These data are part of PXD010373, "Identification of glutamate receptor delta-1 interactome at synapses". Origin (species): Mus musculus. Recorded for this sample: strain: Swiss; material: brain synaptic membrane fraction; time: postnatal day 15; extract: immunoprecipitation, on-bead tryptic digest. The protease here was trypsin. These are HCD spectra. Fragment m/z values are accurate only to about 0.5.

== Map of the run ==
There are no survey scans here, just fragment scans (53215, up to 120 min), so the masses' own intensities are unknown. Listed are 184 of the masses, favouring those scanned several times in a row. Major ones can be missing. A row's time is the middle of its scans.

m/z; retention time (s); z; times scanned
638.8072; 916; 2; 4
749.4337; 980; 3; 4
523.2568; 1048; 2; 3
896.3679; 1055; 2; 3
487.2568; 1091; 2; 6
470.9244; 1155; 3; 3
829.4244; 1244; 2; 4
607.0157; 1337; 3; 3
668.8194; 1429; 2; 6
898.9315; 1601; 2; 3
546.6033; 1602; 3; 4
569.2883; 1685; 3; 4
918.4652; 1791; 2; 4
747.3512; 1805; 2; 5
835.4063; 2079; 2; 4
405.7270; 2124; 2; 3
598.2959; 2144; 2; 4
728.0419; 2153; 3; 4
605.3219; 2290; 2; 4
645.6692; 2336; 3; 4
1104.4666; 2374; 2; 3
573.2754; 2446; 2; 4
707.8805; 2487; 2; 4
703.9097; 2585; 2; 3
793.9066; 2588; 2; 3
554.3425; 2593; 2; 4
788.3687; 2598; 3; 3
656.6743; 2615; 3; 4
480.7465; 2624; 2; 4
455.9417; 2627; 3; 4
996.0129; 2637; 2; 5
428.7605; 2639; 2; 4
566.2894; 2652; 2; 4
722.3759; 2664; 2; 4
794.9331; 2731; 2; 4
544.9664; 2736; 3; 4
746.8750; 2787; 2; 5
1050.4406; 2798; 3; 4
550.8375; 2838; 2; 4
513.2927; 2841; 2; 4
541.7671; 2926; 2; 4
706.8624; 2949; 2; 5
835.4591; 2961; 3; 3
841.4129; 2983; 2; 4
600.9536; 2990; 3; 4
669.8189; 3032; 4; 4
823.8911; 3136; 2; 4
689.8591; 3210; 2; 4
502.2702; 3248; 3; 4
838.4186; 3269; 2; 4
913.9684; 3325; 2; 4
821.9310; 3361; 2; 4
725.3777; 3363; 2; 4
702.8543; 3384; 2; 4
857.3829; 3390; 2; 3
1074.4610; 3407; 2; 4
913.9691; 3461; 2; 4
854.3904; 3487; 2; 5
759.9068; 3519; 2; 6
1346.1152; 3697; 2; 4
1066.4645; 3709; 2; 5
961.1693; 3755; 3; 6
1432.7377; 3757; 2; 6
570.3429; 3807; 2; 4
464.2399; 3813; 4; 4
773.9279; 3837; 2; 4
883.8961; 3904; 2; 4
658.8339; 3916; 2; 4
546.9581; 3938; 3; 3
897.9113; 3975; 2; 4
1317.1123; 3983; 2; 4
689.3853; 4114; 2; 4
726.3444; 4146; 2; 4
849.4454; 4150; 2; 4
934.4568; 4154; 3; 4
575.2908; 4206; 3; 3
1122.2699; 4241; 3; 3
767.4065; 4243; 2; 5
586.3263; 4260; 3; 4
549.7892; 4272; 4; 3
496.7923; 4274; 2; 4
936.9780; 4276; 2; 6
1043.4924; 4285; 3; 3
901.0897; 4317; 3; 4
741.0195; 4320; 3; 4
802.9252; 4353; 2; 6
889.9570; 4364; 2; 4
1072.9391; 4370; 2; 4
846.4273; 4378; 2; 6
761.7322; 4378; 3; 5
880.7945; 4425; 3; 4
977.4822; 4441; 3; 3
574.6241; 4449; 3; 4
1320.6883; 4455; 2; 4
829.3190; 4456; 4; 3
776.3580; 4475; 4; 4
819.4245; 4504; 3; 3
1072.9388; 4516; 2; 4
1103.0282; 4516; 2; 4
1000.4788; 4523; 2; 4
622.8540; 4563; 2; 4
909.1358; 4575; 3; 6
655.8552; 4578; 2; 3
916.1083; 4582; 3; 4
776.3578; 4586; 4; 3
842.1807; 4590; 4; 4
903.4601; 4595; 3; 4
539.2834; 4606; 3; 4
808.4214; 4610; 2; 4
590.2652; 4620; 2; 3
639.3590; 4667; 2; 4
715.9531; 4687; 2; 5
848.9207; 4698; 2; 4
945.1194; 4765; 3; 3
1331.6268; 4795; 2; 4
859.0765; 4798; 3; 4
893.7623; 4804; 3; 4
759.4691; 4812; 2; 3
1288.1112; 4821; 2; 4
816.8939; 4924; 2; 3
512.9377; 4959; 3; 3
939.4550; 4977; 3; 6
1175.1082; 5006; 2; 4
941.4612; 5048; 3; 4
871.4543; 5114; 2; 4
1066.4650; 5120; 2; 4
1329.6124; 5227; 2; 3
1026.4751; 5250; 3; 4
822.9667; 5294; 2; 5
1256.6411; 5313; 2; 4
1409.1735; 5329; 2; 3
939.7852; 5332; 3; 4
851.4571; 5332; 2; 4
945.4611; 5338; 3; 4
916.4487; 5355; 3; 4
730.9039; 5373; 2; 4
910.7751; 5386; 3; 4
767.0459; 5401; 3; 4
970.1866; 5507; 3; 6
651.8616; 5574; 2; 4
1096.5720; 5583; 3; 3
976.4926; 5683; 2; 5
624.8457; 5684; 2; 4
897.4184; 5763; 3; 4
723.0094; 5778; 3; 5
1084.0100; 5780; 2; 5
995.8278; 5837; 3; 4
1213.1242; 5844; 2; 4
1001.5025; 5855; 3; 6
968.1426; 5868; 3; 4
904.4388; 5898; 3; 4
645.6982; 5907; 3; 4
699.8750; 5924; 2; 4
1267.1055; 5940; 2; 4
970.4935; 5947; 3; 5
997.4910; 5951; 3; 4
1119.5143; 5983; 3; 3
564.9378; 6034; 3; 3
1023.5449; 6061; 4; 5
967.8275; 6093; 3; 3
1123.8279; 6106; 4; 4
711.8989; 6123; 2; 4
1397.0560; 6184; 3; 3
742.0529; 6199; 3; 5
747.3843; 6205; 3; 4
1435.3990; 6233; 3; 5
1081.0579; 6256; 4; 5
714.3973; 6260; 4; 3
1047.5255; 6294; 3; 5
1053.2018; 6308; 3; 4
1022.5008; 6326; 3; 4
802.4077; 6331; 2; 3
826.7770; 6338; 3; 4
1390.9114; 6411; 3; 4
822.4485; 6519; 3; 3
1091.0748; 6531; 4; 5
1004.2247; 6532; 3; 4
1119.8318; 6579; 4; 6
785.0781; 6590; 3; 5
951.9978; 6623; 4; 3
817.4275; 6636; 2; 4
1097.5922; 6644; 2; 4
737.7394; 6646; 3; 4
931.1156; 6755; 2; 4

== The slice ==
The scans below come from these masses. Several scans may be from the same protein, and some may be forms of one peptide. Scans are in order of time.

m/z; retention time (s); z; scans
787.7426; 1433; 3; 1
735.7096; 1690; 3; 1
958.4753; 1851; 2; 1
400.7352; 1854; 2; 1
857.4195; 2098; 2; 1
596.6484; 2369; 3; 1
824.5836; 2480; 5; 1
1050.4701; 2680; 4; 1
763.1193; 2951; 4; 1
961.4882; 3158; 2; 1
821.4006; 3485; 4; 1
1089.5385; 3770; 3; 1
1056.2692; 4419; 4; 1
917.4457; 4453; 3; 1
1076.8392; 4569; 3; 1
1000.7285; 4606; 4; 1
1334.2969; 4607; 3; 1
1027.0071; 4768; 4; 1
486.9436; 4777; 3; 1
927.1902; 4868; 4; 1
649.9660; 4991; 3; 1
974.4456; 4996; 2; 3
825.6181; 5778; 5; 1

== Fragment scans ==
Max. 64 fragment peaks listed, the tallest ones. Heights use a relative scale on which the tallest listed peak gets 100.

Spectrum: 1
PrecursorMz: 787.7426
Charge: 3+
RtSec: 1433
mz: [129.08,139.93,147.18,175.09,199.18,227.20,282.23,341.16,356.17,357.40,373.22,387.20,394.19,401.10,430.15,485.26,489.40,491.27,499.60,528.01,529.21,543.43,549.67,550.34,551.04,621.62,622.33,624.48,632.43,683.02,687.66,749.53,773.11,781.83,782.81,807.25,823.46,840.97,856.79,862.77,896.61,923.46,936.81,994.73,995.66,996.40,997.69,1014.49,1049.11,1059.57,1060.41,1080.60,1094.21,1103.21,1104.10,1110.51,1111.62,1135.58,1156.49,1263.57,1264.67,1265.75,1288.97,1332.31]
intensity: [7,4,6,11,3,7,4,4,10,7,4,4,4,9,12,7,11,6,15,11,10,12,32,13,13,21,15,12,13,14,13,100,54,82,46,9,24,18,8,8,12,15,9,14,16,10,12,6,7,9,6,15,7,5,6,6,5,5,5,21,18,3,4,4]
Match: RRSNISSPVTPTAASSSSTTPTR [0.90]
From: TP53-binding protein 1 (Tp53bp1, P70399)
Annotated peaks:
y1: 175.09
y3: 373.22
y7: 749.53
y9: 923.46
y10: 994.73
y13: 1263.57
y13(2+): 632.43
y14(2+): 683.02
y22(2+): 1103.21
b9: 997.69
b9(2+): 499.60
b10(2+): 549.67
b16(2+): 807.25
b10-H2O: 1080.60
a1: 129.08
precursor-H2O(3+): 781.83
y13 13C: 1264.67

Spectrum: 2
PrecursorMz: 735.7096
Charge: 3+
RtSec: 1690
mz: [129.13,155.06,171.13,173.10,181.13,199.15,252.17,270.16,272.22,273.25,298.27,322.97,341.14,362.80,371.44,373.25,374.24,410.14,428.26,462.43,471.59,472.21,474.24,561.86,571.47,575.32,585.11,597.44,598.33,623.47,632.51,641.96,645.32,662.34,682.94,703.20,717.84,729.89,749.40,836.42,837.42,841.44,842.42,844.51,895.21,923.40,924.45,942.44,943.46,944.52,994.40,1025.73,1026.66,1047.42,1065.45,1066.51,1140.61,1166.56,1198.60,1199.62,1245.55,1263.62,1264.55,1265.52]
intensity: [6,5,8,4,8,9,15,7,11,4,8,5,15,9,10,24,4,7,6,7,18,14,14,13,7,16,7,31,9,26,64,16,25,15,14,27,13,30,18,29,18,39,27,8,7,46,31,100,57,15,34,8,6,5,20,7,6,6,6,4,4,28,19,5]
Against scan 1, the neutral mass is about 156.10 Da lighter. Recurring here: that scan's y3, y7, y9, y10, y13, y13(2+) and y14(2+). Moved by the same mass: scan 1's b9 to 841.44 (b8 here).
Match: RSNISSPVTPTAASSSSTTPTR [0.99]
From: TP53-binding protein 1 (Tp53bp1, P70399)
Annotated peaks:
y3: 373.25
y4: 474.24
y5: 575.32
y6: 662.34
y7: 749.40
y8: 836.42
y9: 923.40
y9(2+): 462.43
y10: 994.40
y11: 1065.45
y12: 1166.56
y13: 1263.62
y13(2+): 632.51
y14(2+): 682.94
b6: 645.32
b8: 841.44
b9: 942.44
b9(2+): 472.21
b11: 1140.61
b13(2+): 641.96
y11-H2O: 1047.42
y13-H2O: 1245.55
y13-H2O(2+): 623.47
b3-NH3: 341.14
b11-H2O(2+): 561.86
b12-H2O(2+): 597.44
a1: 129.13
precursor-H2O(3+): 729.89
y3 13C: 374.24
y8 13C: 837.42
b8 13C: 842.42
b9 13C: 943.46
y11 13C: 1066.51
y13 13C: 1264.55

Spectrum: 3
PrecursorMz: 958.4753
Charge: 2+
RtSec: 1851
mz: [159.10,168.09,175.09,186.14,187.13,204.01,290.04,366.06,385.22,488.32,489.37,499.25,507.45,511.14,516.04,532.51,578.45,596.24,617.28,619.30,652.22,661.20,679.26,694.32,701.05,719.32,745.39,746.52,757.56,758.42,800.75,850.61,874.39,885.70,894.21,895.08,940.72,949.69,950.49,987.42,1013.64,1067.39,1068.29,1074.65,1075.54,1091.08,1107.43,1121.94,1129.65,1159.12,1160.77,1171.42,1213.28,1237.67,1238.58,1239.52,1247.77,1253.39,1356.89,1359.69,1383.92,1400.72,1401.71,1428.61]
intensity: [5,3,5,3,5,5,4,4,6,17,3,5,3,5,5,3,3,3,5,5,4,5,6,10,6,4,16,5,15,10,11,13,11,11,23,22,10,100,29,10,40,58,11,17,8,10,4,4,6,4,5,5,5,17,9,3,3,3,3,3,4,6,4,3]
Match: ESGELYYSIEKEGQRK [0.99]
From: TP53-binding protein 1 (Tp53bp1, P70399)
Annotated peaks:
y4: 488.32
y5: 617.28
y6: 745.39
y7: 874.39
y8: 987.42
y9: 1074.65
y10: 1237.67
y10(2+): 619.30
y11(2+): 701.05
y12(2+): 757.56
y14(2+): 850.61
y15(2+): 894.21
b5: 516.04
b6: 679.26
b10: 1171.42
b12: 1428.61
b4-H2O: 385.22
b6-H2O: 661.20
precursor-H2O(2+): 949.69
y4 13C: 489.37
y6 13C: 746.52
y9 13C: 1075.54
y10 13C: 1238.58

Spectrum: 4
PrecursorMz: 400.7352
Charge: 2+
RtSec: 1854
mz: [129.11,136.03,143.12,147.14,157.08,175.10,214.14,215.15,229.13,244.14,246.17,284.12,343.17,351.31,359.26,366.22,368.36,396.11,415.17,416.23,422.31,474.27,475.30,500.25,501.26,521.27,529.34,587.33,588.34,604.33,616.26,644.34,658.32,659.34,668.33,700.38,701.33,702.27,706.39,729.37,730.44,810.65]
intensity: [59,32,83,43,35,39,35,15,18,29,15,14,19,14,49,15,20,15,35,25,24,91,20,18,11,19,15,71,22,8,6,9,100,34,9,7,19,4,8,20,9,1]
Match: AAALDLAR [0.99]
From: SH2B adapter protein 1 (Sh2b1, Q91ZM2)
Annotated peaks:
y1: 175.10
y2: 246.17
y3: 359.26
y4: 474.27
y5: 587.33
y6: 658.32
y7: 729.37
b2: 143.12
b3: 214.14
y1-H2O: 157.08
y2-NH3: 229.13
y4 13C: 475.30
y5 13C: 588.34
y6 13C: 659.34
y7 13C: 730.44

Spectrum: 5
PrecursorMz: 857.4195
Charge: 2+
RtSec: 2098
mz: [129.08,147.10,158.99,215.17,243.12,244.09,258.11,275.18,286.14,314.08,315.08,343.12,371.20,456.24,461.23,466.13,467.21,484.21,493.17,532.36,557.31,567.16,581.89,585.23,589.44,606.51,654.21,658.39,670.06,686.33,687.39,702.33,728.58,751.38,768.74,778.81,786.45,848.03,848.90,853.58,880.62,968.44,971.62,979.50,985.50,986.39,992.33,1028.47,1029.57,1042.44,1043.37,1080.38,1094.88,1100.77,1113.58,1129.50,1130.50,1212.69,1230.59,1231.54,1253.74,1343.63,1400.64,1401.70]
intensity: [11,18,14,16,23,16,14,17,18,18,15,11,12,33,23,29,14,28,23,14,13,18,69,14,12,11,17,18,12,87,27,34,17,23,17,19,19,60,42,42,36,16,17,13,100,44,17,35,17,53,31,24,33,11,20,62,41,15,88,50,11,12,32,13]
Match: GGGAAGLTSGGGGQPQWQK [0.99]
From: SH2B adapter protein 1 (Sh2b1, Q91ZM2)
Annotated peaks:
y1: 147.10
y2: 275.18
y3: 461.23
y5: 686.33
y9: 985.50
y9(2+): 493.17
y10: 1042.44
y11: 1129.50
y12: 1230.59
y13: 1343.63
y14: 1400.64
b4: 243.12
b5: 314.08
b6: 371.20
b7: 484.21
b8: 585.23
b11: 786.45
b14: 1028.47
y1-H2O: 129.08
y2-NH3: 258.11
y9-NH3: 968.44
b7-H2O: 466.13
b8-H2O: 567.16
b9-H2O: 654.21
a4: 215.17
a5: 286.14
a6: 343.12
a7: 456.24
a8: 557.31
precursor-H2O(2+): 848.03
immonium W: 158.99
y5 13C: 687.39
y9 13C: 986.39
b14 13C: 1029.57
y10 13C: 1043.37
y11 13C: 1130.50
y12 13C: 1231.54
y14 13C: 1401.70

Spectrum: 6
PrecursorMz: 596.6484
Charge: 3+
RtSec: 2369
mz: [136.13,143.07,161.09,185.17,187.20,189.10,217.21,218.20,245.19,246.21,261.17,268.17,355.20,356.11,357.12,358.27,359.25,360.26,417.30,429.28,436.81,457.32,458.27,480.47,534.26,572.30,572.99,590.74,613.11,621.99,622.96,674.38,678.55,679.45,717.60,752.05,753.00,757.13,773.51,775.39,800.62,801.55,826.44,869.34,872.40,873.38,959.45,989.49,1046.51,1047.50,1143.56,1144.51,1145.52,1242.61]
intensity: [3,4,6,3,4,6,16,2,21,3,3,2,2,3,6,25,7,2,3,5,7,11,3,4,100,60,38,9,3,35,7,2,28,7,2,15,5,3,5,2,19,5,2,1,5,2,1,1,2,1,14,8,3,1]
Match: STPFIVPSSPTEQGGRK [0.99]
From: TP53-binding protein 1 (Tp53bp1, P70399)
Annotated peaks:
y4: 417.30
y6: 674.38
y7: 775.39
y8: 872.40
y8(2+): 436.81
y9: 959.45
y9(2+): 480.47
y10: 1046.51
y11: 1143.56
y11(2+): 572.30
y12: 1242.61
y12(2+): 621.99
y13(2+): 678.55
y14(2+): 752.05
y15(2+): 800.62
y15(3+): 534.26
b2: 189.10
b4(2+): 217.21
a2: 161.09
precursor-H2O(3+): 590.74
y8 13C: 873.38
y10 13C: 1047.50
y11 13C: 1144.51

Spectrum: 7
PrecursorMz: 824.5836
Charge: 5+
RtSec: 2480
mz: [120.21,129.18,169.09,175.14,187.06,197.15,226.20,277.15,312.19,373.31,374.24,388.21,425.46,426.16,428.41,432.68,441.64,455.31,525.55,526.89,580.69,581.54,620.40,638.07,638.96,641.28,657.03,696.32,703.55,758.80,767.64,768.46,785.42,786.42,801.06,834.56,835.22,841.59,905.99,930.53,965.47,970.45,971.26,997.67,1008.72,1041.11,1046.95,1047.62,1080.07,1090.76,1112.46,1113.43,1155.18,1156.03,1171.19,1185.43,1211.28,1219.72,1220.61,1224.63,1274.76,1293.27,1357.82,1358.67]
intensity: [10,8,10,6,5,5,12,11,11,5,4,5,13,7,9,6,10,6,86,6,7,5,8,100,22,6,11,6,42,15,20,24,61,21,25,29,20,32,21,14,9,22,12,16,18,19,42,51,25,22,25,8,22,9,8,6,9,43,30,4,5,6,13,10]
Match: GSGEKPASAPVDDTESLHSQGEEEFEMPQPPHGHVLHR [0.99]
From: TP53-binding protein 1 (Tp53bp1, P70399)
Annotated peaks:
y1: 175.14
y2: 312.19
y3: 425.46
y7(2+): 428.41
y9(2+): 525.55
y11: 1274.76
y11(2+): 638.07
y12(2+): 703.55
y14(2+): 841.59
y15(2+): 905.99
y20(2+): 1171.19
y26(3+): 1008.72
y27(3+): 1046.95
y28(3+): 1080.07
y29(3+): 1112.46
b9: 785.42
b10(2+): 441.64
b14(2+): 657.03
b20(2+): 997.67
b22(2+): 1090.76
b23(2+): 1155.18
b24(2+): 1219.72
b25(2+): 1293.27
b26(2+): 1357.82
b8-H2O: 696.32
y25(3+) or y16(2+): 970.45
immonium F: 120.21
b9 13C: 786.42

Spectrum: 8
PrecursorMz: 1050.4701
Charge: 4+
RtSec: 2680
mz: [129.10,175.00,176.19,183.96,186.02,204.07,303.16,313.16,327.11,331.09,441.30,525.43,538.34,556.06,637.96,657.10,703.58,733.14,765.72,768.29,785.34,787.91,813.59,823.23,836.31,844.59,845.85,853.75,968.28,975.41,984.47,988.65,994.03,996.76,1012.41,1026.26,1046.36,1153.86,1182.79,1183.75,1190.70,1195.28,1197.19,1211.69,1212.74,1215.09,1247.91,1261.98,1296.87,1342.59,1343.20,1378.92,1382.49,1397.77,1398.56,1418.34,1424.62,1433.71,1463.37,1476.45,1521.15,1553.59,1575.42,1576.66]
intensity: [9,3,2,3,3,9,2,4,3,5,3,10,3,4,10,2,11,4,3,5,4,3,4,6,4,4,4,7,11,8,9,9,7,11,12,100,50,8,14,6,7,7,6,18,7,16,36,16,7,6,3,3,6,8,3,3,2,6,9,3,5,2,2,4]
Match: GSGEKPASAPVDDTESLHS[+79.9663]QGEEEFEMPQPPHGHVLHR [0.40]; GSGEKPASAPVDDTES[+79.9663]LHSQGEEEFEMPQPPHGHVLHR [0.35]; GSGEKPASAPVDDT[+79.9663]ESLHSQGEEEFEMPQPPHGHVLHR [0.05]
From: TP53-binding protein 1 (Tp53bp1, P70399), if the peptide is right
Annotated peaks (first sequence):
y1: 175.00
y9(2+): 525.43
y11(2+): 637.96
y12(2+): 703.58
y25(3+): 996.76
y33(3+): 1247.91
b4: 331.09
b9: 785.34
b13: 1211.69
b14(2+): 657.10
b23(2+): 1195.28
b26(2+): 1397.77
b27(2+): 1463.37
y32-H3PO4(3+): 1182.79
b4-H2O: 313.16
b5-H2O: 441.30
b6-H2O: 538.34
b15-NH3: 1424.62
b20-H3PO4(2+): 988.65
b30-H3PO4(2+): 1575.42
a4: 303.16
y33-H3PO4(3+) or y32(3+): 1215.09
precursor-H3PO4(4+): 1026.26
precursor-H2O(4+): 1046.36
b13 13C: 1212.74

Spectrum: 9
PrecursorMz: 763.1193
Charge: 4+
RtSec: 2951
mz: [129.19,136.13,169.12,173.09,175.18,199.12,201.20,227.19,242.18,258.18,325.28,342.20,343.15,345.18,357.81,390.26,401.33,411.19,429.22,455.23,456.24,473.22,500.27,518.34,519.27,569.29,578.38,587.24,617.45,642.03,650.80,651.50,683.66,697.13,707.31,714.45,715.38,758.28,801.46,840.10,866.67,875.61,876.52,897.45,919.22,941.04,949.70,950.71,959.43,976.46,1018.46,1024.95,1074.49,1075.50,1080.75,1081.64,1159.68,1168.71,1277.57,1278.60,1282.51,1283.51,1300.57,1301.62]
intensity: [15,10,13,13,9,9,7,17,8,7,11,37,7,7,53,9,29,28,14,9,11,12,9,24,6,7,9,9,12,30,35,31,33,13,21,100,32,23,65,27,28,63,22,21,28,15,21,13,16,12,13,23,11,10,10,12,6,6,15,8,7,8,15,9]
Match: QSEQPVKPVGPVMDDAAPEDSASPVSQQR [0.90]
From: TP53-binding protein 1 (Tp53bp1, P70399)
Annotated peaks:
y1: 175.18
y4: 518.34
y5: 617.45
y6: 714.45
y6(2+): 357.81
y7: 801.46
y7(2+): 401.33
y9: 959.43
y10: 1074.49
y12: 1300.57
y12(2+): 650.80
b3: 345.18
b4: 473.22
b16(2+): 840.10
b17(2+): 875.61
b23(2+): 1168.71
y4-H2O: 500.27
y12-H2O: 1282.51
y12-NH3: 1283.51
b2-NH3: 199.12
b4-H2O: 455.23
b4-NH3: 456.24
b9-NH3: 976.46
b21-H2O(2+): 1080.75
b23-H2O(2+): 1159.68
y4 13C: 519.27
y6 13C: 715.38
y10 13C: 1075.50
y12 13C: 1301.62

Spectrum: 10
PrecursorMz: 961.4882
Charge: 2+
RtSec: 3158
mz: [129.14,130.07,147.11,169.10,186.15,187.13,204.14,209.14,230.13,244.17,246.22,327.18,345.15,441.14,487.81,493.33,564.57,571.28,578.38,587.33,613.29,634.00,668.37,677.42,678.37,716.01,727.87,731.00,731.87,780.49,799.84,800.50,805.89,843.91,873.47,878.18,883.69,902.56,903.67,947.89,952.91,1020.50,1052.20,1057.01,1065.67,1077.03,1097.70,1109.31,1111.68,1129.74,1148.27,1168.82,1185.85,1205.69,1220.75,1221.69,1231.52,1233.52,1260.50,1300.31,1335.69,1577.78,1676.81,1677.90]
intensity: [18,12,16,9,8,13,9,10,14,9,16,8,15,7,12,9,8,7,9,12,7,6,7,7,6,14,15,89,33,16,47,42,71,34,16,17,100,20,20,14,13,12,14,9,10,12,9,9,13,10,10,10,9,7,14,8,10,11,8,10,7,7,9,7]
Match: TATALEMPDRENTFVVK [0.90]
From: SH2B adapter protein 1 (Sh2b1, Q91ZM2)
Annotated peaks:
y1: 147.11
y11: 1335.69
y11(2+): 668.37
b6: 587.33
b13(2+): 716.01
b15: 1676.81
y1-H2O: 129.14
y8-H2O(2+): 487.81
b5-NH3: 441.14
y2 or a3: 246.22
b4 or y3: 345.15
y13-H2O(2+) or b14-H2O(2+): 780.49
b15 13C: 1677.90

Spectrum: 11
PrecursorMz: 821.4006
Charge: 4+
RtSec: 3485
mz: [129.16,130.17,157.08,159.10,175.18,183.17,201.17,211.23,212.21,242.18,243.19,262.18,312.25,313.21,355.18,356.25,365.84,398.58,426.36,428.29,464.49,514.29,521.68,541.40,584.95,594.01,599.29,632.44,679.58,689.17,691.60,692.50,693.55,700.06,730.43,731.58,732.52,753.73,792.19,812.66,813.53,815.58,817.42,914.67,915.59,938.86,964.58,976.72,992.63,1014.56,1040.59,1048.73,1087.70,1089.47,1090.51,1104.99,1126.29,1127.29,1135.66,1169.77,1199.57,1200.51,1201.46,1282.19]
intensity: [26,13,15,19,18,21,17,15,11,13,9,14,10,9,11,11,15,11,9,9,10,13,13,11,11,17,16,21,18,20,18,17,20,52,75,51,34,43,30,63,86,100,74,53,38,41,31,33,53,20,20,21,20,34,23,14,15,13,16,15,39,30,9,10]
Match: TTGTRETVVSGPLGVEDISPSM[+15.9949]SPDDKSFTR [0.90]
From: TP53-binding protein 1 (Tp53bp1, P70399)
Annotated peaks:
y1: 175.18
y10: 1199.57
y16(2+): 914.67
y18(2+): 992.63
y19(3+): 700.06
y21(2+): 1126.29
y22(2+): 1169.77
y23(3+): 813.53
b11: 1089.47
b12(2+): 594.01
y1-H2O: 157.08
b3-H2O: 242.18
b7-NH3: 730.43
b10-H2O: 1014.56
b11 13C: 1090.51
y10 13C: 1200.51

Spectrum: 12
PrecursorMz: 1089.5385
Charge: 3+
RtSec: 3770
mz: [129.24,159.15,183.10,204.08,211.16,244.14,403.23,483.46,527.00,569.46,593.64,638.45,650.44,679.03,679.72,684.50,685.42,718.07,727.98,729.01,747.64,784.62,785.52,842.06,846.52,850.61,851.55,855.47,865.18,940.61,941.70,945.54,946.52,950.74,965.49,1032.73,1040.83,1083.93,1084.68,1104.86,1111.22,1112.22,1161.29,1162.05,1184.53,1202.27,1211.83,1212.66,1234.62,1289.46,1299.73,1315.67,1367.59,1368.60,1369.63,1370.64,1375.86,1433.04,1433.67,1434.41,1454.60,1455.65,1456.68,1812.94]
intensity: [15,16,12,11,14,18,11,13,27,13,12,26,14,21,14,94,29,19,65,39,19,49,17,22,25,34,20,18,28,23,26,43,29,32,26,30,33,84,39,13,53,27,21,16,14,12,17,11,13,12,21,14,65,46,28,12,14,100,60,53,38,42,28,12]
Match: TTGTRETVVSGPLGVEDISPSMSPDDKSFTR [0.99]
From: TP53-binding protein 1 (Tp53bp1, P70399)
Annotated peaks:
y5: 638.45
y8: 965.49
y8(2+): 483.46
y9(2+): 527.00
y12: 1367.59
y12(2+): 684.50
y13: 1454.60
y13(2+): 727.98
y15(2+): 842.06
y19(2+): 1040.83
y26(2+): 1375.86
b8: 846.52
b9: 945.54
b12(2+): 593.64
b13: 1299.73
b13(2+): 650.44
b14(2+): 679.03
b15: 1455.65
b17(2+): 850.61
b18: 1812.94
b19(2+): 950.74
y23-H2O(2+): 1202.27
b19-H2O(2+): 941.70
precursor-H2O(3+): 1083.93
b9 13C: 946.52
y12 13C: 1368.60
b15 13C: 1456.68

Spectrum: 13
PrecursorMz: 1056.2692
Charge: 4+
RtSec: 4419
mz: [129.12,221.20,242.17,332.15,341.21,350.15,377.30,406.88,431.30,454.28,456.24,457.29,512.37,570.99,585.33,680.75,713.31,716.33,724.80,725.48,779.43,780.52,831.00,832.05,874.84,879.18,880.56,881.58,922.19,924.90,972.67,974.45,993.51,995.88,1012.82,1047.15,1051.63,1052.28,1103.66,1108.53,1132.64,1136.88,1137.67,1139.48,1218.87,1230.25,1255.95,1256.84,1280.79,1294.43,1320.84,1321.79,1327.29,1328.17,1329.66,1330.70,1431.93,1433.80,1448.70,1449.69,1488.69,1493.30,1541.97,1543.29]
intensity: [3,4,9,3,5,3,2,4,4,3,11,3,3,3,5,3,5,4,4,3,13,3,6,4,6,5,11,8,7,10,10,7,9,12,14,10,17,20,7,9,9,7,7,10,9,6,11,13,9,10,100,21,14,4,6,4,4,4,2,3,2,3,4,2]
Match: LQVLDQELEHKDPDTWEEATSEDSSVVIVDVKEPSPR at M+2 [0.90]
From: TP53-binding protein 1 (Tp53bp1, P70399)
Annotated peaks:
y4: 456.24
y5: 585.33
y6: 713.31
y7(2+): 406.88
y17(2+): 922.19
y18(2+): 972.67
y22(2+): 1230.25
y23(2+): 1280.79
y25(3+): 924.90
y30(3+): 1132.64
y34(3+): 1294.43
y35(3+): 1327.29
b2: 242.17
b4: 454.28
b12: 1448.70
b12(2+): 724.80
b14(2+): 831.00
b16(2+): 974.45
b18(2+): 1103.66
b33(3+): 1255.95
y12-NH3: 1320.84
y10 or b19(2+): 1139.48
y4 13C: 457.29
y12-NH3 13C: 1321.79
b12 13C: 1449.69

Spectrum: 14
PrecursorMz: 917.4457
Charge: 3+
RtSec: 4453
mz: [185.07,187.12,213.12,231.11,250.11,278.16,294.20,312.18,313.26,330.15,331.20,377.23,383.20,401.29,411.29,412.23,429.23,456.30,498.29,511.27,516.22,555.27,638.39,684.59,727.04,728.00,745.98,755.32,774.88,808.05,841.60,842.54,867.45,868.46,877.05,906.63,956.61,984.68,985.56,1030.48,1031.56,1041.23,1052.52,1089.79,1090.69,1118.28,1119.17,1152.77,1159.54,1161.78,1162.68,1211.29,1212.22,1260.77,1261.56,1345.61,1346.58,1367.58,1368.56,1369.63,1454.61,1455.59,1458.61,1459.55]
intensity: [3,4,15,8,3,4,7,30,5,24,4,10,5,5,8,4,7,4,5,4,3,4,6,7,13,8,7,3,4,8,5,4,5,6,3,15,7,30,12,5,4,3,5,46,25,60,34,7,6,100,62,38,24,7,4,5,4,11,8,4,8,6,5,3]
Compared with scan 12, the neutral mass is about 516.28 Da lighter. Shared peaks include that scan's y5, y12 and y13. Shifted by that mass: scan 12's b8 to 330.15 (b3 here), b9 to 429.23 (b4 here).
Match: ETVVSGPLGVEDISPSMSPDDKSFTR [0.99]
From: TP53-binding protein 1 (Tp53bp1, P70399)
Annotated peaks:
y5: 638.39
y6(2+): 377.23
y7: 868.46
y9: 1052.52
y12: 1367.58
y13: 1454.61
y16(2+): 906.63
y18(2+): 984.68
y20(2+): 1089.79
y20(3+): 727.04
y21(2+): 1118.28
y22(2+): 1161.78
y23(2+): 1211.29
y24(2+): 1260.77
b2: 231.11
b3: 330.15
b4: 429.23
b5: 516.22
b2-H2O: 213.12
b3-H2O: 312.18
b4-H2O: 411.29
b5-H2O: 498.29
b6-H2O: 555.27
y12 13C: 1368.56
y13 13C: 1455.59

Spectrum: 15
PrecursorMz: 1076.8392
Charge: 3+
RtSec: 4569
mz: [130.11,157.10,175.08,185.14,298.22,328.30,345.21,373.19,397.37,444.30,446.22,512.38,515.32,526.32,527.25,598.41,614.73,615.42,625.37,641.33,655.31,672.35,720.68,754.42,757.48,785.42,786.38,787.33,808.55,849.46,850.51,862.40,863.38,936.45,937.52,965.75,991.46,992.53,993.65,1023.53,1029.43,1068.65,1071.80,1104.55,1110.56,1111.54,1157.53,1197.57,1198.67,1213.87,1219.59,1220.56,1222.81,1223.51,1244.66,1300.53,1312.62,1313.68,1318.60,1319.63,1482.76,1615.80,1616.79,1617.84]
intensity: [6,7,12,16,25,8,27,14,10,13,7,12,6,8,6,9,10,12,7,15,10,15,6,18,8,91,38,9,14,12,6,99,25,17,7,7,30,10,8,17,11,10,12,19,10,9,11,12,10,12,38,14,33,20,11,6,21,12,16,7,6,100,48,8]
Match: RSDSPEIPFQAATGSSDGLDSSSSGNSFVGLR [0.99]
From: TP53-binding protein 1 (Tp53bp1, P70399)
Annotated peaks:
y1: 175.08
y3: 345.21
y4: 444.30
y8: 849.46
y9: 936.45
y10: 1023.53
y10(2+): 512.38
y11: 1110.56
y12: 1197.57
y13: 1312.62
y15: 1482.76
y20(2+): 965.75
y25(2+): 1222.81
b4: 446.22
b6: 672.35
b7: 785.42
b9: 1029.43
b10: 1157.53
b11(2+): 614.73
y1-H2O: 157.10
y3-NH3: 328.30
b5-NH3: 526.32
b6-NH3: 655.31
b7 13C: 786.38
y8 13C: 850.51
y9 13C: 937.52
y11 13C: 1111.54
y12 13C: 1198.67
y13 13C: 1313.68

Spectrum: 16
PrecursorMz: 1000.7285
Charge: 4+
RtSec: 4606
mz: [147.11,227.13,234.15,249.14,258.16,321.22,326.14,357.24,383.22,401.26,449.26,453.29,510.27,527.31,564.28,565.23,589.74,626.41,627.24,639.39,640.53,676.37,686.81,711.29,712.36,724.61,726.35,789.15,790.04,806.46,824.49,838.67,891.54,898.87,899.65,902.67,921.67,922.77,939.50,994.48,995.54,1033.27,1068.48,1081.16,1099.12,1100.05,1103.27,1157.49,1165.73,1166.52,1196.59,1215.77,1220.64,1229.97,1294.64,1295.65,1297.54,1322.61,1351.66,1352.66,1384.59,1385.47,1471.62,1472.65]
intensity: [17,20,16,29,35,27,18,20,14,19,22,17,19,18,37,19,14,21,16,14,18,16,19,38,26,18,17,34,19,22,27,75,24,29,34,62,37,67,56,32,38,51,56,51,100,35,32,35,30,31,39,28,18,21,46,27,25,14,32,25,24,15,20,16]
Match: EQVPARELLEEGPQVQPSSEPEVSSTQEDLFDQSSK [0.99]
From: TP53-binding protein 1 (Tp53bp1, P70399)
Annotated peaks:
y1: 147.11
y2: 234.15
y3: 321.22
y4: 449.26
y5: 564.28
y6: 711.29
y7: 824.49
y8: 939.50
y9: 1068.48
y10: 1196.59
y11: 1297.54
y12: 1384.59
y13: 1471.62
y16(2+): 898.87
y20(2+): 1099.12
b2: 258.16
b3: 357.24
b10: 1165.73
b11: 1294.64
b12: 1351.66
b12(2+): 676.37
b14(2+): 789.15
b15(2+): 838.67
b16(2+): 902.67
b18(2+): 994.48
b22(2+): 1215.77
y7-H2O: 806.46
b11 13C: 1295.65
b12 13C: 1352.66
y12 13C: 1385.47
y13 13C: 1472.65

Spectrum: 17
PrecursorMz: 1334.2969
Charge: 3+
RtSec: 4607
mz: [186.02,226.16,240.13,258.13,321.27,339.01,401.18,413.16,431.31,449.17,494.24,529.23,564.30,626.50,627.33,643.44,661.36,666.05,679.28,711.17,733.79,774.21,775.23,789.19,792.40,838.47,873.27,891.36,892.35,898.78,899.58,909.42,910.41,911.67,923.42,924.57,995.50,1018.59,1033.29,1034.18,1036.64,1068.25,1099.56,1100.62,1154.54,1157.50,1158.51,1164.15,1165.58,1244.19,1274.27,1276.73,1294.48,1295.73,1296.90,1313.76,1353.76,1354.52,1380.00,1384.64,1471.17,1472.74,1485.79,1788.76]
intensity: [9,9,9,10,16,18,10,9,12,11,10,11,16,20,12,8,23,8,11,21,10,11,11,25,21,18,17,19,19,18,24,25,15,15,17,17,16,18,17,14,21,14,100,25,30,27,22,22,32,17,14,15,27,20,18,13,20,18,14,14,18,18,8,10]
Relative to scan 16, the neutral mass is about 0.98 Da heavier. Recurring here: that scan's b14(2+), b15(2+), y3, y4, y5, y6, y9 and y20(2+).
Match: EQVPARELLEEGPQVQPSSEPEVSSTQ[+0.9840]EDLFDQSSK [0.60]; EQVPARELLEEGPQVQ[+0.9840]PSSEPEVSSTQEDLFDQSSK [0.05]
From: TP53-binding protein 1 (Tp53bp1, P70399), if the peptide is right
Annotated peaks (first sequence):
y3: 321.27
y4: 449.17
y5: 564.30
y6: 711.17
y9: 1068.25
y13: 1472.74
y16(2+): 899.58
y20(2+): 1099.56
b2: 258.13
b8: 923.42
b9: 1036.64
b10: 1165.58
b11: 1294.48
b14(2+): 789.19
b15(2+): 838.47
b2-H2O: 240.13
b7-H2O: 792.40
b9-H2O: 1018.59

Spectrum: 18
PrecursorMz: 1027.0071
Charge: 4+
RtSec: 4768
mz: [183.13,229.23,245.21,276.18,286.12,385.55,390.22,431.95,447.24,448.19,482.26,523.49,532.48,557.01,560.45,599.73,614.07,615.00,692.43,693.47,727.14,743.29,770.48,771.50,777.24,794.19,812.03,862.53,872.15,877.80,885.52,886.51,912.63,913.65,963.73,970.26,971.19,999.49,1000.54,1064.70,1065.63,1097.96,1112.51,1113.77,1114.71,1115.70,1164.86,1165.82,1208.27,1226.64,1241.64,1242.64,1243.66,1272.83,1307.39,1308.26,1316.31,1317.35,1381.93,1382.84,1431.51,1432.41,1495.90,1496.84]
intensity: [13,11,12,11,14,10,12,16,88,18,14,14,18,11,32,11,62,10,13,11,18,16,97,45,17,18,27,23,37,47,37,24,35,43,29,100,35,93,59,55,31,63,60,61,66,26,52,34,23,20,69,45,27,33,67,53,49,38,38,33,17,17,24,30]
Match: RHSTPIGISNYPESTIATSDVTSESMVEINDPLLGNEK at M+3 [0.98]
From: TP53-binding protein 1 (Tp53bp1, P70399)
Annotated peaks:
y2: 276.18
y3: 390.22
y4: 447.24
y5: 560.45
y7: 770.48
y8: 885.52
y9: 999.49
y10: 1112.51
y10(2+): 557.01
y11: 1241.64
b4: 482.26
b6: 692.43
b8: 862.53
b8(2+): 431.95
b10(2+): 532.48
b11: 1226.64
b11(2+): 614.07
b13(2+): 727.14
b18(2+): 963.73
b20(2+): 1064.70
b21(3+): 743.29
b22(2+): 1164.86
b23(2+): 1208.27
b24(2+): 1272.83
b26(2+): 1381.93
b27(2+): 1431.51
b28(2+): 1495.90
b25(3+) or b16(2+): 877.80
b25(2+) or y37(3+): 1316.31
y4 13C: 448.19
y7 13C: 771.50
y8 13C: 886.51
y9 13C: 1000.54
y11 13C: 1242.64

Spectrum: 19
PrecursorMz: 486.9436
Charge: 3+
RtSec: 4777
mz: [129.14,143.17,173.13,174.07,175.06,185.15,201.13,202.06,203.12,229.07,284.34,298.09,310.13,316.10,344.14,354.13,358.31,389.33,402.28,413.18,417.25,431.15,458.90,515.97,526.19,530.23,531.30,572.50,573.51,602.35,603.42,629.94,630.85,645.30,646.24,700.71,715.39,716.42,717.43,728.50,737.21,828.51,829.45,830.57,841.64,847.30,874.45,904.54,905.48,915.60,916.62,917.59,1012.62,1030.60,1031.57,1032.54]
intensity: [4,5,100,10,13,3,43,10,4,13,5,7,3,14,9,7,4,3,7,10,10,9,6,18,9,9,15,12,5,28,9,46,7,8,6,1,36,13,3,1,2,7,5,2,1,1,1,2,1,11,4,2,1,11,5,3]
Match: VSELTGKLDELVR [0.95]
From: GRIP and coiled-coil domain-containing protein 2 (Gcc2, Q8CHG3)
Annotated peaks:
y1: 175.06
y9: 1030.60
y9(2+): 515.97
y9(3+): 344.14
y10(2+): 572.50
b3: 316.10
b5: 530.23
b7: 715.39
b7(2+): 358.31
b8: 828.51
b3-H2O: 298.09
b7 13C: 716.42
y9 13C: 1031.57

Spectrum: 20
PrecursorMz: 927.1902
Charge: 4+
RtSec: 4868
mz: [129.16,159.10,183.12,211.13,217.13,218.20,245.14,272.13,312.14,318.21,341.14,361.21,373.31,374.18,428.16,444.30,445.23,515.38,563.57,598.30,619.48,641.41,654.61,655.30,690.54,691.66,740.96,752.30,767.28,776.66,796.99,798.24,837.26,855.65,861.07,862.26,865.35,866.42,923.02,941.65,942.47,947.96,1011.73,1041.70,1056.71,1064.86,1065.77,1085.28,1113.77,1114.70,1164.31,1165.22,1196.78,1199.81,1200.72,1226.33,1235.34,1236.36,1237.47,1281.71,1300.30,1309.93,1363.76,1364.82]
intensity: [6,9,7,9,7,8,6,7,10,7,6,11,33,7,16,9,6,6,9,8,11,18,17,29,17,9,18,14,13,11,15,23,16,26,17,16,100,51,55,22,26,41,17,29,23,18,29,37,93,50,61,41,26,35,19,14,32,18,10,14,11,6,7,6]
Match: RSDS[+79.9663]PEIPFQAATGSSDGLDSSSSGNSFVGLRVVAK [0.70]; RS[+79.9663]DSPEIPFQAATGSSDGLDSSSSGNSFVGLRVVAK [0.20]
From: TP53-binding protein 1 (Tp53bp1, P70399)
Annotated peaks (first sequence):
y2: 218.20
y3(2+): 159.10
y16(2+): 798.24
y17(2+): 855.65
y21(2+): 1041.70
y22(2+): 1085.28
y23(2+): 1113.77
y24(2+): 1164.31
y24(3+): 776.66
y25(2+): 1199.81
y26(2+): 1235.34
y29(3+): 947.96
b5(2+): 312.14
b6: 752.30
b7: 865.35
b10(2+): 619.48
b12(2+): 690.54
b13(2+): 740.96
b18(2+): 942.47
b20(2+): 1056.71
y26-H2O(2+): 1226.33
y28-H2O(2+): 1363.76
b3-H2O: 341.14
b4-H3PO4: 428.16
b7-H3PO4: 767.28
b12-H3PO4: 1281.71
b12-H3PO4(2+): 641.41
a7: 837.26
precursor-H2O(4+): 923.02
b7 13C: 866.42

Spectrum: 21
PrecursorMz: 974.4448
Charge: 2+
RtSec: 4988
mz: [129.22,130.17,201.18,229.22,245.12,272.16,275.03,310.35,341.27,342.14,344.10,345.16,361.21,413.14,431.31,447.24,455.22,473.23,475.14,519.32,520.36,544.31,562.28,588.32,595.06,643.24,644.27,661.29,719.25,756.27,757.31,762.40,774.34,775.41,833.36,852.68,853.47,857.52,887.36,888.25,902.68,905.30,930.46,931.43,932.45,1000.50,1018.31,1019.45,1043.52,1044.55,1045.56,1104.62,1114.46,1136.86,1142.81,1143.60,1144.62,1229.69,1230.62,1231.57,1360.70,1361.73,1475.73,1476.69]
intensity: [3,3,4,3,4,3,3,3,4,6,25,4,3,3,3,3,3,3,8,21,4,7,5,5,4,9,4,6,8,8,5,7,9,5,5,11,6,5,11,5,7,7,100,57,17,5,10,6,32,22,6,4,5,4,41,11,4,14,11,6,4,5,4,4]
Match: DEPMDMSVIPAGGEPFQK [0.99]
From: a variant or close relative of TP53-binding protein 1 (Tp53bp1, P70399)
Annotated peaks:
y2: 275.03
y4: 519.32
y7: 762.40
y8: 833.36
y9: 930.46
y10: 1043.52
y11: 1142.81
y12: 1229.69
y13: 1360.70
y14: 1475.73
y16(2+): 852.68
b2: 245.12
b3: 342.14
b4: 473.23
b5: 588.32
b6: 719.25
b8: 905.30
b9: 1018.31
y1-NH3: 130.17
b4-H2O: 455.22
b8-H2O: 887.36
b9-H2O: 1000.50
y4 13C: 520.36
b8-H2O 13C: 888.25
y9 13C: 931.43
b9 13C: 1019.45
y10 13C: 1044.55
y12 13C: 1230.62
y13 13C: 1361.73
y14 13C: 1476.69

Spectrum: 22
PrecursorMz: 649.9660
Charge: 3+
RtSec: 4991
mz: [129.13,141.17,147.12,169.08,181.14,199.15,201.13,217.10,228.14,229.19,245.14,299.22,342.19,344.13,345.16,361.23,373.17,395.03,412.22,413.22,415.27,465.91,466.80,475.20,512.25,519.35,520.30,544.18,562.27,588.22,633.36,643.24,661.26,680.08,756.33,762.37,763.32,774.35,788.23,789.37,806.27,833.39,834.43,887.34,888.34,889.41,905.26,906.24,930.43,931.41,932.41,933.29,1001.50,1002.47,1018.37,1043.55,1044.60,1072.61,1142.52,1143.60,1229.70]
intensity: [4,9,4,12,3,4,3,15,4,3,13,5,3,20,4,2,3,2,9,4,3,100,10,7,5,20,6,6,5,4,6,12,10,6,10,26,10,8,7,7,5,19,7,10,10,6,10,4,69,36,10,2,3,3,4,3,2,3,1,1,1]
Same neutral mass as scan 21, in a different charge state and at about the same time. Recurring here: that scan's b9, y4, y7, y8, y9, y10, y11 and y12.
Match: DEPMDMSVIPAGGEPFQK [0.99]
From: a variant or close relative of TP53-binding protein 1 (Tp53bp1, P70399)
Annotated peaks:
y1: 147.12
y4: 519.35
y7: 762.37
y8: 833.39
y9: 930.43
y9(2+): 465.91
y10: 1043.55
y11: 1142.52
y12: 1229.70
b2: 245.14
b3: 342.19
b5: 588.22
b7: 806.27
b8: 905.26
b9: 1018.37
y1-H2O: 129.13
b7-H2O: 788.23
b8-H2O: 887.34
a2: 217.10
y4 13C: 520.30
y7 13C: 763.32
y8 13C: 834.43
b8 13C: 906.24
y9 13C: 931.41
y10 13C: 1044.60

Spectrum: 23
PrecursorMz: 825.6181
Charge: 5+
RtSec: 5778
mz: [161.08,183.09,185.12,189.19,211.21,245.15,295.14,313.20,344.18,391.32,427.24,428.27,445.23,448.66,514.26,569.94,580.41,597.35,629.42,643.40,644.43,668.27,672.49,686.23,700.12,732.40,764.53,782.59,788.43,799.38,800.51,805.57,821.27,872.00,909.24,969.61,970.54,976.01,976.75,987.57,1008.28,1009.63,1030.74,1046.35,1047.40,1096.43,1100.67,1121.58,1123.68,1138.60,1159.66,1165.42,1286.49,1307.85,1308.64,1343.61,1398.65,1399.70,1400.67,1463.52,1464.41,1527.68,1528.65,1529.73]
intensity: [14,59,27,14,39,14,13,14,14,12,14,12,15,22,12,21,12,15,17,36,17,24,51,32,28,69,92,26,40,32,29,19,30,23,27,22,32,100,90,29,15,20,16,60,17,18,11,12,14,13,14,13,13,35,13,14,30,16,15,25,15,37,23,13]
Match: STPVFTPGSLPIPSQPEFSHDIFIPSPSLEEPSDDVKK at M+2 [0.85]
From: TP53-binding protein 1 (Tp53bp1, P70399)
Annotated peaks:
y4(2+): 245.15
y7: 788.43
y9: 1046.35
y10: 1159.66
y10(2+): 580.41
y12: 1343.61
y12(2+): 672.49
y14: 1527.68
y14(2+): 764.53
y23(3+): 872.00
y26(2+): 1463.52
y26(3+): 976.01
b2: 189.19
b10: 987.57
b5-H2O: 514.26
b19-H2O(2+): 976.75
a2: 161.08
y9 13C: 1047.40
y14 13C: 1528.65

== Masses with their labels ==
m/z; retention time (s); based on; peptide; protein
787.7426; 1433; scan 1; RRSNISSPVTPTAASSSSTTPTR; Tp53bp1
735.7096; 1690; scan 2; RSNISSPVTPTAASSSSTTPTR; Tp53bp1
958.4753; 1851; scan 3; ESGELYYSIEKEGQRK; Tp53bp1
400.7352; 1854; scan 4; AAALDLAR; Sh2b1
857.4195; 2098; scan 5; GGGAAGLTSGGGGQPQWQK; Sh2b1
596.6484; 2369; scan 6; STPFIVPSSPTEQGGRK; Tp53bp1
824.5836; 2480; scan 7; GSGEKPASAPVDDTESLHSQGEEEFEMPQPPHGHVLHR; Tp53bp1
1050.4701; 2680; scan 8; GSGEKPASAPVDDTESLHS[+79.9663]QGEEEFEMPQPPHGHVLHR (only a guess); Tp53bp1, if the peptide is right
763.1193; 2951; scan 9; QSEQPVKPVGPVMDDAAPEDSASPVSQQR; Tp53bp1
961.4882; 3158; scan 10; TATALEMPDRENTFVVK; Sh2b1
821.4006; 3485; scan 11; TTGTRETVVSGPLGVEDISPSM[+15.9949]SPDDKSFTR; Tp53bp1
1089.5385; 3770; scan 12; TTGTRETVVSGPLGVEDISPSMSPDDKSFTR; Tp53bp1
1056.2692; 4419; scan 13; LQVLDQELEHKDPDTWEEATSEDSSVVIVDVKEPSPR at M+2; Tp53bp1
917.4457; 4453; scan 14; ETVVSGPLGVEDISPSMSPDDKSFTR; Tp53bp1
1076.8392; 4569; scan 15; RSDSPEIPFQAATGSSDGLDSSSSGNSFVGLR; Tp53bp1
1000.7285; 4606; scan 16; EQVPARELLEEGPQVQPSSEPEVSSTQEDLFDQSSK; Tp53bp1
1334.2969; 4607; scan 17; EQVPARELLEEGPQVQPSSEPEVSSTQ[+0.9840]EDLFDQSSK (uncertain); Tp53bp1, if the peptide is right
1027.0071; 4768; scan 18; RHSTPIGISNYPESTIATSDVTSESMVEINDPLLGNEK at M+3; Tp53bp1
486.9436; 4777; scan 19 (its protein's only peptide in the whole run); VSELTGKLDELVR; Gcc2 (rests on one peptide)
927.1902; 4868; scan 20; RSDS[+79.9663]PEIPFQAATGSSDGLDSSSSGNSFVGLRVVAK (site uncertain); Tp53bp1
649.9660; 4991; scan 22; DEPMDMSVIPAGGEPFQK; a variant or close relative of Tp53bp1
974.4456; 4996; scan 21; DEPMDMSVIPAGGEPFQK; a variant or close relative of Tp53bp1
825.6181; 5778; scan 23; STPVFTPGSLPIPSQPEFSHDIFIPSPSLEEPSDDVKK at M+2; Tp53bp1

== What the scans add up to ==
- Scans 1, 2, 3, 6, 7, 9, 11, 12, 13, 14, 15, 16, 18, 20, 21, 22 and 23: 15 peptides of TP53-binding protein 1 (Tp53bp1, P70399) or of its close relatives. Scans 8 and 17 may belong here too.
- Scans 4, 5 and 10: 3 peptides of SH2B adapter protein 1 (Sh2b1, Q91ZM2). These scans cover residues 36-43, 271-289 and 331-347 of its 756 residues.